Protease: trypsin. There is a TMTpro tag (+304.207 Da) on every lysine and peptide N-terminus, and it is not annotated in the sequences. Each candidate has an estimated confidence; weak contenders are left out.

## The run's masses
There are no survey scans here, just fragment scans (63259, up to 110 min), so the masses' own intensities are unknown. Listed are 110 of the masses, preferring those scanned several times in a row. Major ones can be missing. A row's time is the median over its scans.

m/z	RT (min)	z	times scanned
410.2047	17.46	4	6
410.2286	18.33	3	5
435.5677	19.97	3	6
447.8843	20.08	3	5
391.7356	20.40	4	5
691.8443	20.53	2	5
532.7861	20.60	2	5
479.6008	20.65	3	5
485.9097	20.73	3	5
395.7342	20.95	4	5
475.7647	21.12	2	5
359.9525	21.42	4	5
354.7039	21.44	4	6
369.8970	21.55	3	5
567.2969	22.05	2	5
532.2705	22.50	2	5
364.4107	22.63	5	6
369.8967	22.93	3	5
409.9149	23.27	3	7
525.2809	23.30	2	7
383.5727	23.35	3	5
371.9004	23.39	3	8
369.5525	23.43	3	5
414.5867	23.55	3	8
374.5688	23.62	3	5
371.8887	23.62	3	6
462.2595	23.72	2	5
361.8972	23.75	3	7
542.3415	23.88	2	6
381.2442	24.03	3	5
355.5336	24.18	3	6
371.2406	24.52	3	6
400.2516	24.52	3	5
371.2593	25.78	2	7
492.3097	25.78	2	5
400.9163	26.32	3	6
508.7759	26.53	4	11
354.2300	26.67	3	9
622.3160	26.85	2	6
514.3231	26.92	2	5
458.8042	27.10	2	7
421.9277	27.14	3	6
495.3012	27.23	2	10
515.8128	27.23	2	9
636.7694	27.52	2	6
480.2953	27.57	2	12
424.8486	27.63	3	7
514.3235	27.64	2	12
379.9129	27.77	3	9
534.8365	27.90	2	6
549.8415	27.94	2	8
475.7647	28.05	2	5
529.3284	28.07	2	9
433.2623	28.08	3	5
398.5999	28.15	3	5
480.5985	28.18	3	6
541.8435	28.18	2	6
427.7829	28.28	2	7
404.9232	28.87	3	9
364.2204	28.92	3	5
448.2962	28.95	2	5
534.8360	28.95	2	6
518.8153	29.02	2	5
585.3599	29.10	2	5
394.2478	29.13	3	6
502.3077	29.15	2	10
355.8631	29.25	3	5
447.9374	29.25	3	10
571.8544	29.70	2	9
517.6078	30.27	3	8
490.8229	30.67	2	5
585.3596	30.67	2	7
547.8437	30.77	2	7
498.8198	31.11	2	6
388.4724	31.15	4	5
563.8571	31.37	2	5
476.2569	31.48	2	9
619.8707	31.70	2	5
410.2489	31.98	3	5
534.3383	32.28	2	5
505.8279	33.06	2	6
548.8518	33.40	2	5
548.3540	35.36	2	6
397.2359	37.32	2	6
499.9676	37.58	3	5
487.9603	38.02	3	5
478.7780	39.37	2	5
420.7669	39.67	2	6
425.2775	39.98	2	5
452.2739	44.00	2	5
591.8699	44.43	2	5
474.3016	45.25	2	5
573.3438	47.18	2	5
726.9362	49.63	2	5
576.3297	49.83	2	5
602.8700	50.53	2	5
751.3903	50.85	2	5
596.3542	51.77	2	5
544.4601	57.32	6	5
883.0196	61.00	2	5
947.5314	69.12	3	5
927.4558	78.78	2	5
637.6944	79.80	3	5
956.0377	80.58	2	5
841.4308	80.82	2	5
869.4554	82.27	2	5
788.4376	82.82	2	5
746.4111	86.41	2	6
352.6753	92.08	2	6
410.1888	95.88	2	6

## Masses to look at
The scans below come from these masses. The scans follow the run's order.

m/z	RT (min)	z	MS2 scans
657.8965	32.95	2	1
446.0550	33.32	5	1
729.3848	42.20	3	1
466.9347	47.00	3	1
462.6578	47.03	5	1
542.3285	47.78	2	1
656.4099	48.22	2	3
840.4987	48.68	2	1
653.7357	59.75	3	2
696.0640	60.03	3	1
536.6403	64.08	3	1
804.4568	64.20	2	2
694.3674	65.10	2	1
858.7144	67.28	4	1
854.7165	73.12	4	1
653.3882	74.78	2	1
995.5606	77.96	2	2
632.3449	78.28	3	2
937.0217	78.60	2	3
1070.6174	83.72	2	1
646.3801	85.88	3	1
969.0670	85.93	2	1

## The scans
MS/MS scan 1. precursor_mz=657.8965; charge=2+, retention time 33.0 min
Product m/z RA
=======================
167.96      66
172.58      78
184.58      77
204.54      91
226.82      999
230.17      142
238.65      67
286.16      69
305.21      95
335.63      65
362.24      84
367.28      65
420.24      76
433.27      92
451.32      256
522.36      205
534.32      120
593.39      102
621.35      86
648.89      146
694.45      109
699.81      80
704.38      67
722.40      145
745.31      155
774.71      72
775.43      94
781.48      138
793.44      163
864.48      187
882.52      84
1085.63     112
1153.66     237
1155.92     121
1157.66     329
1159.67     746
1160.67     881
Candidates:
* GATSTAAK | 99%
Ion assignments:
305.21	intact tag
362.24	b1
433.27	b2
451.32	y1
522.36	y2
534.32	b3
593.39	y3
621.35	b4
648.89	precursor-H2O++
694.45	y4
722.40	b5
775.43	b6-H2O
781.48	y5
793.44	b6
864.48	b7
882.52	y6

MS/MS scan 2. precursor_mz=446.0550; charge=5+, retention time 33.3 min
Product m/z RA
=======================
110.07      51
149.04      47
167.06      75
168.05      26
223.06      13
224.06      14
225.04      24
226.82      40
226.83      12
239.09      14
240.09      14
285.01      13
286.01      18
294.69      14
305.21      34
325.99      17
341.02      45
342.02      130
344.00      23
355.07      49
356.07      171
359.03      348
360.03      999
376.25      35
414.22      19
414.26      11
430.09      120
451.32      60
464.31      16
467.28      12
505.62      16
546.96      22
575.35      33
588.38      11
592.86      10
Candidates:
* AAQHDYKTDHK | 70%
Ion assignments:
110.07	H immonium
294.69	y2++
305.21	intact tag
376.25	b1
414.22	b5++
451.32	y1
467.28	y6+++
505.62	y7+++
546.96	b9+++
575.35	b3
588.38	y2

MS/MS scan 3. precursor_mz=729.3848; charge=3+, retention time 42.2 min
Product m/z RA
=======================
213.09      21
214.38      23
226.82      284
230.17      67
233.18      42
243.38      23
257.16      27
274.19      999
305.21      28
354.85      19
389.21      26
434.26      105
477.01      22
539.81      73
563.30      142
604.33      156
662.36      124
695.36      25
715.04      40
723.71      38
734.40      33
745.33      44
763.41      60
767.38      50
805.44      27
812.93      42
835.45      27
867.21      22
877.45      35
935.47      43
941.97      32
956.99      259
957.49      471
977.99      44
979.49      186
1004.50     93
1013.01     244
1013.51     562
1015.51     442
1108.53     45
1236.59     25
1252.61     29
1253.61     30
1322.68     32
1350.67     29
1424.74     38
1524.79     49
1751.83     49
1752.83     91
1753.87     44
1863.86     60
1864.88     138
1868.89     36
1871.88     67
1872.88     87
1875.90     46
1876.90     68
Candidates:
* EEVTTDEAGKEDVR | 99%
Ion assignments:
257.16	y2-NH3
274.19	y2
305.21	intact tag
389.21	y3
434.26	b1
539.81	y7++
563.30	b2
604.33	y8++
662.36	b3
723.71	precursor-NH3+++
734.40	int. GKED
763.41	b4
956.99	b12++
957.49	b12++ isotope
979.49	b6
1108.53	b7
1236.59	b9
1322.68	y9
1524.79	y11

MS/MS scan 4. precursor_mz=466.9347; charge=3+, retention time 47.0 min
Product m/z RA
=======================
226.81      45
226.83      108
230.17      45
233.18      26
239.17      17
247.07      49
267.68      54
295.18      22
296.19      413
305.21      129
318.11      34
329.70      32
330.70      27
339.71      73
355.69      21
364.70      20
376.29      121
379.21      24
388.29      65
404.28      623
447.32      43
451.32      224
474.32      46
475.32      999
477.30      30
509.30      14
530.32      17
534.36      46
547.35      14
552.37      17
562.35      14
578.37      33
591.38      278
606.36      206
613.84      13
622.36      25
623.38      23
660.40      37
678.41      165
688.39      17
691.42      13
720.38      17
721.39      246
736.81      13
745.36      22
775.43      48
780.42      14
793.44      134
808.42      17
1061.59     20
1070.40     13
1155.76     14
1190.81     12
Candidates:
* VAMDSGT[-18.0106]K | 90%
Ion assignments:
247.07	int. MD
267.68	y2++
296.19	y3++
305.21	intact tag
318.11	int. AMD
330.70	y4-H2O++
339.71	y4++
376.29	a1
404.28	b1
447.32	a2
451.32	y1
475.32	b2
534.36	y2
578.37	a3
591.38	y3
606.36	b3
660.40	y4-H2O
678.41	y4
721.39	b4
775.43	y5-H2O
780.42	a5
793.44	y5
808.42	b5

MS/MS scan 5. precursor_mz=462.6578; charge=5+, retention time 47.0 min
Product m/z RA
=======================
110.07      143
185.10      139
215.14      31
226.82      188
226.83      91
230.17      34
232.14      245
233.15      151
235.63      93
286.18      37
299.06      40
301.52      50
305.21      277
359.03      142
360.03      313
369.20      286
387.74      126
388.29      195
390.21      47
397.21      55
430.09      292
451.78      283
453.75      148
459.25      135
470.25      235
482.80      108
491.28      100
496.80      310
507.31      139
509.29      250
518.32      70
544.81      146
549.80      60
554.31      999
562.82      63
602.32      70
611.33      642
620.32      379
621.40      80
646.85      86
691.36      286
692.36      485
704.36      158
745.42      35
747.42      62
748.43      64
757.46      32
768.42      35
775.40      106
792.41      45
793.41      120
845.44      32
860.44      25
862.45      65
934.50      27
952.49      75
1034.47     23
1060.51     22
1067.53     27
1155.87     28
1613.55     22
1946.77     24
Candidates:
* IAREFADNADKTHGR | 99%
Ion assignments:
110.07	H immonium
185.10	y3++
232.14	y2
235.63	y4++
301.52	y5+++
305.21	intact tag
369.20	y3
387.74	b4++
451.78	y5++
459.25	precursor-NH3^5
470.25	y4
496.80	b6++
509.29	y6++
544.81	y7++
554.31	b7++
602.32	b8-H2O++
611.33	b8++
646.85	b9++
704.36	b10++
757.46	b4-NH3

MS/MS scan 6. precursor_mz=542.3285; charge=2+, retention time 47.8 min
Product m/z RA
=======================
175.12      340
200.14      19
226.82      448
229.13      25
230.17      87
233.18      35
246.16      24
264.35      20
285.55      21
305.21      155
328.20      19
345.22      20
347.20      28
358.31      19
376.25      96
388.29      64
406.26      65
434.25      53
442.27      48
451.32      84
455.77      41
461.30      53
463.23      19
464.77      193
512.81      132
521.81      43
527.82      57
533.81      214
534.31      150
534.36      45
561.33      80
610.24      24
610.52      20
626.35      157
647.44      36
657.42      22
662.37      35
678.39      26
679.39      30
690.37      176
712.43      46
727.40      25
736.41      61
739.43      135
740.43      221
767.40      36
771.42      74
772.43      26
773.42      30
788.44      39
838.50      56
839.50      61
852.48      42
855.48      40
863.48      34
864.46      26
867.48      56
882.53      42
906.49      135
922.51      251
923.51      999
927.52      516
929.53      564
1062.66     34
Candidates:
* TYGIVAR | 95%
Ion assignments:
175.12	y1
229.13	y2-NH3
246.16	y2
305.21	intact tag
328.20	y3-NH3
345.22	y3
406.26	b1
533.81	precursor-NH3++
626.35	b3
678.39	y6
739.43	b4
838.50	b5

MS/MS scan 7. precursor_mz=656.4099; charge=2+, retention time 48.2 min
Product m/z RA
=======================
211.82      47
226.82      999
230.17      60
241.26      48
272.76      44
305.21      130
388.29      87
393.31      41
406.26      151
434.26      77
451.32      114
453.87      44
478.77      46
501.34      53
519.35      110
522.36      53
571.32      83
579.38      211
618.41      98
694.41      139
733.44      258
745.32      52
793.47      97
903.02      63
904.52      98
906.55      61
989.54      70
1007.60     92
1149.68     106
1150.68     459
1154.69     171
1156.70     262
Candidates: unidentified

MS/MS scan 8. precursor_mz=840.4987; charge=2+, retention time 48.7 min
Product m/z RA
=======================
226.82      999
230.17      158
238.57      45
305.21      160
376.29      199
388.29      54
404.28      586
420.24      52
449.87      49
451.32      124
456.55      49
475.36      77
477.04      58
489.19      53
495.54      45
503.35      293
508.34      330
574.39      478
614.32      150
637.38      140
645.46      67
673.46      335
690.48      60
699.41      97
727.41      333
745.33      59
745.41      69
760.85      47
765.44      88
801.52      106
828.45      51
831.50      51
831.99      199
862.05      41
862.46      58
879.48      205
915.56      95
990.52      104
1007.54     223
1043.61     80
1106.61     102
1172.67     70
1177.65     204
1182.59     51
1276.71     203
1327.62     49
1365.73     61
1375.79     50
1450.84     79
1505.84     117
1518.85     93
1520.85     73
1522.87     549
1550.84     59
Candidates:
* VVAVQNQQ[+0.9840]GK | 99%
Ion assignments:
305.21	intact tag
376.29	a1
404.28	b1
451.32	y1
475.36	a2
503.35	b2
508.34	y2
574.39	b3
637.38	y3
645.46	a4
673.46	b4
765.44	y4
801.52	b5
831.50	precursor-H2O++
831.99	precursor-NH3++
862.46	y5-NH3
879.48	y5
915.56	b6
990.52	y6-NH3
1007.54	y6
1043.61	b7
1106.61	y7
1172.67	b8
1177.65	y8
1276.71	y9

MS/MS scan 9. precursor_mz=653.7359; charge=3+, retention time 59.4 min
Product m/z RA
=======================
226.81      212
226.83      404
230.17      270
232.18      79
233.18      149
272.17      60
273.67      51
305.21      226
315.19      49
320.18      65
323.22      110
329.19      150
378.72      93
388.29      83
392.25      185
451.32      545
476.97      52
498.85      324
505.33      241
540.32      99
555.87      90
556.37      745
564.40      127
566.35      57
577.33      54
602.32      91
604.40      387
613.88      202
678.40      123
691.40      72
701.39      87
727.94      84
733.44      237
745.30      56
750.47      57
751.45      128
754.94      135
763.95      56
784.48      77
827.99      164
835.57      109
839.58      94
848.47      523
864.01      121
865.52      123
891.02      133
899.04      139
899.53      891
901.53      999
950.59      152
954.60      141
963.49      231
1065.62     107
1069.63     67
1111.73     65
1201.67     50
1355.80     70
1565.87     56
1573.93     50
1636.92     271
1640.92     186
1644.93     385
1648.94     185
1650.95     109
Candidates:
* SLVEN[+0.9840]DKLK | 99%
Ion assignments:
305.21	intact tag
392.25	b1
451.32	y1
498.85	y3++
505.33	b2
556.37	y4++
564.40	y2
604.40	b3
613.88	y5++
678.40	y6++
727.94	y7++
733.44	b4
754.94	b8++
784.48	y8++
848.47	b5
963.49	b6
1111.73	y4
1355.80	y6

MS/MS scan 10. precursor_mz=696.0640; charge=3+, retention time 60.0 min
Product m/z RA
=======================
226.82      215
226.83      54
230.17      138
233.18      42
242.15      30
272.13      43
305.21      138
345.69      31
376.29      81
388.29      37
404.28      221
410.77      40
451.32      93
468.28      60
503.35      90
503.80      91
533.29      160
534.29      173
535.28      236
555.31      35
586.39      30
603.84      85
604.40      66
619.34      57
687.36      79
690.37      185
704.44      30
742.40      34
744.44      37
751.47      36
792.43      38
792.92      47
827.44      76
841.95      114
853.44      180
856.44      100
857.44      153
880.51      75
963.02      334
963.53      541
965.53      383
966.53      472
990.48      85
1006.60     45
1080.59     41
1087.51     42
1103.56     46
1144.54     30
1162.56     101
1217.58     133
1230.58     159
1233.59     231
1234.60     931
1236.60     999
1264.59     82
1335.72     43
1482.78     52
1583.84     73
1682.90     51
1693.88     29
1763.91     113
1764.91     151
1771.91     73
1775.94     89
Candidates:
* VVTFEAEGEVNRK | 99%
Ion assignments:
305.21	intact tag
376.29	a1
404.28	b1
410.77	y4++
451.32	y1
503.35	b2
503.80	y6++
586.39	b3-H2O
603.84	y8++
604.40	b3
704.44	y3-NH3
751.47	b4
792.43	y11++
792.92	y11++ isotope
841.95	y12++
880.51	b5
1006.60	y6
1080.59	b7
1335.72	y9
1482.78	y10
1583.84	y11
1682.90	y12

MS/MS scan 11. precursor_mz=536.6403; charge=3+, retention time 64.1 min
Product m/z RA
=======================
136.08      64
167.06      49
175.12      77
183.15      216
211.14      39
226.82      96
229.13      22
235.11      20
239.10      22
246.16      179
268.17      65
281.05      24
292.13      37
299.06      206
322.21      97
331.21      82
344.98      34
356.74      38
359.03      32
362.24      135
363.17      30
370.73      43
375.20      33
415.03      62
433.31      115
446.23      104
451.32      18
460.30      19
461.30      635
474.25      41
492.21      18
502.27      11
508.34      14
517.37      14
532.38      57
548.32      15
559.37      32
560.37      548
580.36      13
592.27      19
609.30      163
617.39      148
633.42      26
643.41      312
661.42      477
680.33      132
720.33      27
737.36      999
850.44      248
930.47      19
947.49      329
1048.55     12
Candidates:
* GVVTPIGAYAEAR | 99%
Ion assignments:
136.08	Y immonium
175.12	y1
183.15	int. PI-CO
211.14	int. PI
229.13	y2-NH3
235.11	int. AY
246.16	y2
268.17	int. PIG
292.13	int. GAY
362.24	b1
363.17	int. GAYA
375.20	y3
433.31	a2
446.23	y4
461.30	b2
474.25	y9++
502.27	int. PIGAY
532.38	a3
560.37	b3
592.27	y5-NH3
609.30	y5
633.42	a4
643.41	b4-H2O
661.42	b4
680.33	y6
720.33	y7-NH3
737.36	y7
850.44	y8
930.47	y9-NH3
947.49	y9

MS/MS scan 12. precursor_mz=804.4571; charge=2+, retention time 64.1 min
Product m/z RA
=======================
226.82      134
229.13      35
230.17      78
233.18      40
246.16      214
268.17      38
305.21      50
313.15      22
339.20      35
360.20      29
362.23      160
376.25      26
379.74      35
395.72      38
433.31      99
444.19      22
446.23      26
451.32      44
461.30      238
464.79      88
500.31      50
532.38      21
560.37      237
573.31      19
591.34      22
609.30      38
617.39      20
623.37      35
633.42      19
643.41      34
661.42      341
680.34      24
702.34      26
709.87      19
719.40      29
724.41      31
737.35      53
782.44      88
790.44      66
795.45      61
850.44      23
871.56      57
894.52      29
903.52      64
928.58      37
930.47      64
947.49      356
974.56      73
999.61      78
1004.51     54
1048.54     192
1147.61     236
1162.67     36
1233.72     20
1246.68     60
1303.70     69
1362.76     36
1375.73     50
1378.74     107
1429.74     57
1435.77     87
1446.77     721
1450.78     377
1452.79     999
The same neutral mass as scan 11, in a different charge state and at about the same time. Shared peaks include that scan's b4, y2, y4, y5, y6, y7, y8 and y9.
Candidates:
* GVVTPIGAYAEAR | 99%
Ion assignments:
229.13	y2-NH3
246.16	y2
268.17	int. PIG
305.21	intact tag
339.20	int. PIGA
362.23	b1
433.31	a2
446.23	y4
461.30	b2
532.38	a3
560.37	b3
609.30	y5
633.42	a4
643.41	b4-H2O
661.42	b4
680.34	y6
737.35	y7
795.45	precursor-H2O++
850.44	y8
871.56	b6
928.58	b7
930.47	y9-NH3
947.49	y9
999.61	b8
1048.54	y10
1147.61	y11
1162.67	b9
1233.72	b10
1246.68	y12
1362.76	b11

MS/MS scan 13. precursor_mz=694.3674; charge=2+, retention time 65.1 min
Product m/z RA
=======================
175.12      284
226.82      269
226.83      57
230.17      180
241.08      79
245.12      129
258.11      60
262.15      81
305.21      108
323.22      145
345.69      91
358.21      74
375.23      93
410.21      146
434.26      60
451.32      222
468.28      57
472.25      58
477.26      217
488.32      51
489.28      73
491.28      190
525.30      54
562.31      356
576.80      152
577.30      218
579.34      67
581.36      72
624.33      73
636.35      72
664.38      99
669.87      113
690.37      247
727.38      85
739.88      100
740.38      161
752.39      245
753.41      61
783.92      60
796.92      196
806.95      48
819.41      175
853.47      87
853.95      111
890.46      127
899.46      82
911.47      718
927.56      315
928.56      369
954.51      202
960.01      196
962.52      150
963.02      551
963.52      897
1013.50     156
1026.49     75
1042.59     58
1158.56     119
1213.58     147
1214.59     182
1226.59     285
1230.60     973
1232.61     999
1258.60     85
Candidates:
* GDFQFNISR | 99%
Ion assignments:
175.12	y1
245.12	y2-NH3
262.15	y2
305.21	intact tag
358.21	y3-NH3
375.23	y3
472.25	y4-NH3
477.26	b2
489.28	y4
624.33	b3
636.35	y5
752.39	b4
899.46	b5
911.47	y7
1013.50	b6
1026.49	y8
Probable co-eluting peptide: YGVERQDGPTALILSR (3+), giving y4 488.32, b2 525.30, b4 753.41, y9 927.56, y10 1042.59

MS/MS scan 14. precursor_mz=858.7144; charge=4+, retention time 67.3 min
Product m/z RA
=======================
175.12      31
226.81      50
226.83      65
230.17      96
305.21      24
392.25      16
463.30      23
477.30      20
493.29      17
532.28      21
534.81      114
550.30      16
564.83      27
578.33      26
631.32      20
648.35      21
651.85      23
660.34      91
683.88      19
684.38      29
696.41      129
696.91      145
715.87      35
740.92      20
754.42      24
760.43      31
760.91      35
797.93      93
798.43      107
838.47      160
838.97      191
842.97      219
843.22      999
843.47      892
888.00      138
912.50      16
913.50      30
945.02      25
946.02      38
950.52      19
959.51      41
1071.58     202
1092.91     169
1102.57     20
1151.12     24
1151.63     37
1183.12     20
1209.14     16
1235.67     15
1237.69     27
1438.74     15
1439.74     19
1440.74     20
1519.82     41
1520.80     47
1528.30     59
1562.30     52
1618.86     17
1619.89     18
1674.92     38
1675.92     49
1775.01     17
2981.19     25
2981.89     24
Candidates:
* SEKDSM[+15.9949]GAIDVPADKLWGAQTQR | 90%
Ion assignments:
175.12	y1
305.21	intact tag
392.25	b1
477.30	b3++
493.29	a2
532.28	y4
534.81	b4++
578.33	b5++
651.85	b6++
660.34	y6
696.41	y9++
696.91	y9++ isotope
715.87	b8++
760.91	y22++++
945.02	y14++
959.51	y8
1520.80	y22++
1674.92	y12
1675.92	y12 isotope

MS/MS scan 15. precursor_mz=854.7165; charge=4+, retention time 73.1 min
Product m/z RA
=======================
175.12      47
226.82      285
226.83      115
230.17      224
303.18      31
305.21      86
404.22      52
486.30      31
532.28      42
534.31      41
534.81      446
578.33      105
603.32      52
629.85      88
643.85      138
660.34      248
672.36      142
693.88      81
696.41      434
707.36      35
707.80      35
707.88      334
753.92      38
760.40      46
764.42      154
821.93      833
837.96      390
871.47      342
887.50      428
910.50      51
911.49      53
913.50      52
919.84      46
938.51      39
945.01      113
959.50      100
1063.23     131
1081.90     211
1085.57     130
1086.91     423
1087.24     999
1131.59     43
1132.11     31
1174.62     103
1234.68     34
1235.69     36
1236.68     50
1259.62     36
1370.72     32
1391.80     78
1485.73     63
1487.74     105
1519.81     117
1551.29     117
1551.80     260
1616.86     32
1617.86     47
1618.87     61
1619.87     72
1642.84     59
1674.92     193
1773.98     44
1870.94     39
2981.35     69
Against scan 14, the neutral mass is about 15.99 Da lighter. The peaks in common include scan 14's b5++, y1, y4, y6, y8, y9++, y12 and y14++. Moved by the same mass, divided by the ion's charge: that scan's b6++ to 643.85, b8++ to 707.88.
Candidates:
* SEKDSMGAIDVPADKLWGAQTQR | 99%
Ion assignments:
175.12	y1
303.18	y2
305.21	intact tag
404.22	y3
532.28	y4
534.81	b4++
578.33	b5++
603.32	y5
643.85	b6++
660.34	y6
672.36	b7++
696.41	y9++
707.88	b8++
753.92	y10++
764.42	b9++
821.93	b10++
837.96	y12++
871.47	b11++
887.50	y13++
938.51	b18+++
945.01	y14++
959.50	y8
1174.62	y19++
1391.80	y9
1642.84	b10
1674.92	y12
1773.98	y13

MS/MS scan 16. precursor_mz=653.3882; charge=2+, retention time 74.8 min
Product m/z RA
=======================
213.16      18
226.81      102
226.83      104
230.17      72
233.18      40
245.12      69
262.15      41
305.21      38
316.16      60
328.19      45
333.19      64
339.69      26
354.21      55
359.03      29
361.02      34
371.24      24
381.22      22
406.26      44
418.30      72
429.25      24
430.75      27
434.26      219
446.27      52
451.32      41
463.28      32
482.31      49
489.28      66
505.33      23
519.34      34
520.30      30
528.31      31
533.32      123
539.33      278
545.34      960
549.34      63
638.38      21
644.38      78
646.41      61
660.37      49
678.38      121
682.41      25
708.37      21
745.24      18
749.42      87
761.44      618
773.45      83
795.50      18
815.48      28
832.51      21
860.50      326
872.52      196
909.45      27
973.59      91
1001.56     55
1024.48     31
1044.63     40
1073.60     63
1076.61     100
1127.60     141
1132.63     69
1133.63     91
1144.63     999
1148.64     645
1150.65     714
Candidates:
* EVLDVLASR | 99%
Ion assignments:
213.16	int. VL
245.12	y2-NH3
262.15	y2
305.21	intact tag
316.16	y3-NH3
328.19	int. VLD
333.19	y3
406.26	a1
429.25	y4-NH3
434.26	b1
446.27	y4
505.33	a2
528.31	y5-NH3
533.32	b2
545.34	y5
644.38	precursor-H2O++
646.41	b3
660.37	y6
761.44	b4
773.45	y7
832.51	a5
860.50	b5
872.52	y8
973.59	b6
1044.63	b7

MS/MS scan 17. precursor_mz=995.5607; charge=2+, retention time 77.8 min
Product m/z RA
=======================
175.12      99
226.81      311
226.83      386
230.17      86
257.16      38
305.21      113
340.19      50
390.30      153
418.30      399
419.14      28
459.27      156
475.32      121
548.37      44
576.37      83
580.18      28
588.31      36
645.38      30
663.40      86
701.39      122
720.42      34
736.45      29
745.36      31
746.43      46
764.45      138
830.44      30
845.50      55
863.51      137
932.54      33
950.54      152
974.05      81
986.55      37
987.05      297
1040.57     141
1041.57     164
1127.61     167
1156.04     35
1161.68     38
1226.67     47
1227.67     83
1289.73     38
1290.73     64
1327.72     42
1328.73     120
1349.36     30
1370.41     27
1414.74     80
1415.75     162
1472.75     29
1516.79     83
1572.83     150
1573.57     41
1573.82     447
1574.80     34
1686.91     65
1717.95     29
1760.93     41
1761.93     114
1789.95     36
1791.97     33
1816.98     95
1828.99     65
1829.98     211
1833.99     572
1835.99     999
Candidates:
* LGTSTVSPIELENAVR | 99%
Ion assignments:
175.12	y1
257.16	y2-NH3
305.21	intact tag
340.19	int. PIE
390.30	a1
418.30	b1
459.27	y4
475.32	b2
548.37	a3
576.37	b3
588.31	y5
645.38	b4-H2O
663.40	b4
701.39	y6
736.45	a5
746.43	b5-H2O
764.45	b5
830.44	y7
845.50	b6-H2O
863.51	b6
932.54	b7-H2O
950.54	b7
986.55	precursor-H2O++
987.05	precursor-NH3++
1040.57	y9
1041.57	y9 isotope
1127.61	y10
1226.67	y11
1289.73	b10
1327.72	y12
1414.74	y13
1572.83	y15

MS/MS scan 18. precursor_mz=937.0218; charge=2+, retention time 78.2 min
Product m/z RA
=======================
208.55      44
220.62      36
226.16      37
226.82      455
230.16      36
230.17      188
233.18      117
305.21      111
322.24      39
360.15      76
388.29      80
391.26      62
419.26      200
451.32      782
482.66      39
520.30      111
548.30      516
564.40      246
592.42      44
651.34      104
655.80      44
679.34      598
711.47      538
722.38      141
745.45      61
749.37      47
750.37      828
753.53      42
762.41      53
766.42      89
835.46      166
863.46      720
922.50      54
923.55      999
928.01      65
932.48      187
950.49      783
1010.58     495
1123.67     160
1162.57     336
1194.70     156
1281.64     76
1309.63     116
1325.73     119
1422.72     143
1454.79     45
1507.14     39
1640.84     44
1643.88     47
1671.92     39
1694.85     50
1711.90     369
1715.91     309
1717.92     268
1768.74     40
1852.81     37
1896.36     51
Candidates:
* NEMALSPDFIK | 99%
Ion assignments:
305.21	intact tag
360.15	int. PDF
391.26	a1
419.26	b1
451.32	y1
520.30	a2
548.30	b2
564.40	y2
651.34	a3
679.34	b3
711.47	y3
722.38	a4
750.37	b4
835.46	a5
863.46	b5
923.55	y5
928.01	precursor-H2O++
932.48	b6-H2O
950.49	b6
1010.58	y6
1123.67	y7
1162.57	b8
1194.70	y8
1281.64	a9
1309.63	b9
1325.73	y9
1422.72	b10
1454.79	y10

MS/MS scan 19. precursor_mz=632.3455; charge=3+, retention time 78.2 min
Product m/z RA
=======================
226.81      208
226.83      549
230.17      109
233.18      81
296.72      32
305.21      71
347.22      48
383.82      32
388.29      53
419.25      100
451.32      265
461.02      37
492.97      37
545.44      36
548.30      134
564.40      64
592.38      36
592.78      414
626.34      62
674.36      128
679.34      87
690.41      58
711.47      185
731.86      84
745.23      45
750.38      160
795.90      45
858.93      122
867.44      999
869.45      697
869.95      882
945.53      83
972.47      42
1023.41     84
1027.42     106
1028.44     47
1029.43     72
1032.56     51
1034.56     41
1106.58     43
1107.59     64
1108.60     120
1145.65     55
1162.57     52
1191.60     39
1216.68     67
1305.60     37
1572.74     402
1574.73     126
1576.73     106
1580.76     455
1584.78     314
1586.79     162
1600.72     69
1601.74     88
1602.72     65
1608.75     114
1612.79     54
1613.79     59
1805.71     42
Relative to scan 18, this peptide measures about 21.99 Da heavier. The peaks in common include scan 18's b1, b2, b3, b4, y1, y2 and y3. Shifted by that mass: that scan's y5 to 945.53, y6 to 1032.56, y7 to 1145.65, y8 to 1216.68.
Candidates:
* NEMALSPDFIK, carrying a sodium ion in place of a proton (+21.982 Da) at an undetermined site | 90%
Ion assignments:
305.21	intact tag
419.25	b1
451.32	y1
548.30	b2
564.40	y2
626.34	precursor-H2O+++
674.36	y9++
679.34	b3
711.47	y3
750.38	b4
945.53	y5
1032.56	y6
1145.65	y7
1216.68	y8

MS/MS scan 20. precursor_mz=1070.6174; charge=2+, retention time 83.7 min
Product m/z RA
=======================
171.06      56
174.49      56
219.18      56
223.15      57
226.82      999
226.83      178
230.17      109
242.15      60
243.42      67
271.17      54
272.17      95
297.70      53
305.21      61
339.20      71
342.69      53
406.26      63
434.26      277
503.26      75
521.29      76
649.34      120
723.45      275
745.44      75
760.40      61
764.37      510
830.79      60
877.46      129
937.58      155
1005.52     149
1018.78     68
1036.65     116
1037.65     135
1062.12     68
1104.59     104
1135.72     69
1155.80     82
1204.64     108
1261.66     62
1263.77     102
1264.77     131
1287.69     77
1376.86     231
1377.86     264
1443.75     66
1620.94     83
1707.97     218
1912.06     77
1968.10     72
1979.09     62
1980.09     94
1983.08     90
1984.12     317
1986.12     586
Candidates:
* ESGADIQVVTLPVAAIPR | 99%
Ion assignments:
242.15	int. VAA
272.17	y2
305.21	intact tag
339.20	int. PVAA
406.26	a1
434.26	b1
521.29	b2
649.34	b4
723.45	y7
764.37	b5
877.46	b6
937.58	y9
1005.52	b7
1036.65	y10
1037.65	y10 isotope
1104.59	b8
1135.72	y11
1263.77	y12
1264.77	y12 isotope
1376.86	y13
1377.86	y13 isotope

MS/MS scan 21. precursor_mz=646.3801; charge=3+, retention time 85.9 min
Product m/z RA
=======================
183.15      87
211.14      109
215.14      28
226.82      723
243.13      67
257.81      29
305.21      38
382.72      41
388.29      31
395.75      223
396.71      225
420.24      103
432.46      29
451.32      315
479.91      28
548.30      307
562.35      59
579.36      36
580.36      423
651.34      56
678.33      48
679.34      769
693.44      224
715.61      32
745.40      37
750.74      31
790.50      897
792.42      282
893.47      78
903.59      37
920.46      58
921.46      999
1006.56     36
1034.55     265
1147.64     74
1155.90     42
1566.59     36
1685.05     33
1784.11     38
Candidates:
* DQMIEILPLEK | 99%
Ion assignments:
183.15	int. LP-CO
211.14	int. LP
215.14	int. IE-CO
243.13	int. IE
305.21	intact tag
395.75	y4++
420.24	b1
451.32	y1
548.30	b2
562.35	y2-H2O
580.36	y2
651.34	a3
679.34	b3
693.44	y3
790.50	y4
792.42	b4
893.47	a5
903.59	y5
921.46	b5
1034.55	b6
1147.64	b7

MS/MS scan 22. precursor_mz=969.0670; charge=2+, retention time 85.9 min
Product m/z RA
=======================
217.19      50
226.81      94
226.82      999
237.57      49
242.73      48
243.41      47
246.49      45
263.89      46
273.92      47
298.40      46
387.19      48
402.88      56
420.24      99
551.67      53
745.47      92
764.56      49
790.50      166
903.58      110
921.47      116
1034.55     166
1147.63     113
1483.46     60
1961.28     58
Same neutral mass as scan 21, at another charge and at about the same time. Shared peaks include that scan's b1, b5, b6, b7, y4 and y5.
Candidates:
* DQMIEILPLEK | 90%
Ion assignments:
420.24	b1
790.50	y4
903.58	y5
921.47	b5
1034.55	b6
1147.63	b7

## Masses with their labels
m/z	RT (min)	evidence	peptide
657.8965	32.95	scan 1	GATSTAAK
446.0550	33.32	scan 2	AAQHDYKTDHK (uncertain)
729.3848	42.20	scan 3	EEVTTDEAGKEDVR
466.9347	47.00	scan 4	VAMDSGT[-18.0106]K
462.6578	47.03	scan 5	IAREFADNADKTHGR
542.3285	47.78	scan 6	TYGIVAR
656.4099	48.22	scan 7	unassigned
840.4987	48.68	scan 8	VVAVQNQQ[+0.9840]GK
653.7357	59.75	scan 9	SLVEN[+0.9840]DKLK
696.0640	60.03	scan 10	VVTFEAEGEVNRK
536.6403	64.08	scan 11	GVVTPIGAYAEAR
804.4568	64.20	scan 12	GVVTPIGAYAEAR
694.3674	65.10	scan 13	GDFQFNISR
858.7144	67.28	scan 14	SEKDSM[+15.9949]GAIDVPADKLWGAQTQR
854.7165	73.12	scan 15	SEKDSMGAIDVPADKLWGAQTQR
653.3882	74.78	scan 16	EVLDVLASR
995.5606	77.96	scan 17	LGTSTVSPIELENAVR
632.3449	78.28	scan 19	NEMALSPDFIK and a sodium ion in place of a proton (+21.982 Da), position not fixed by the fragments
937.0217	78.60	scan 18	NEMALSPDFIK
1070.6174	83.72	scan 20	ESGADIQVVTLPVAAIPR
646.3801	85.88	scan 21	DQMIEILPLEK
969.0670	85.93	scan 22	DQMIEILPLEK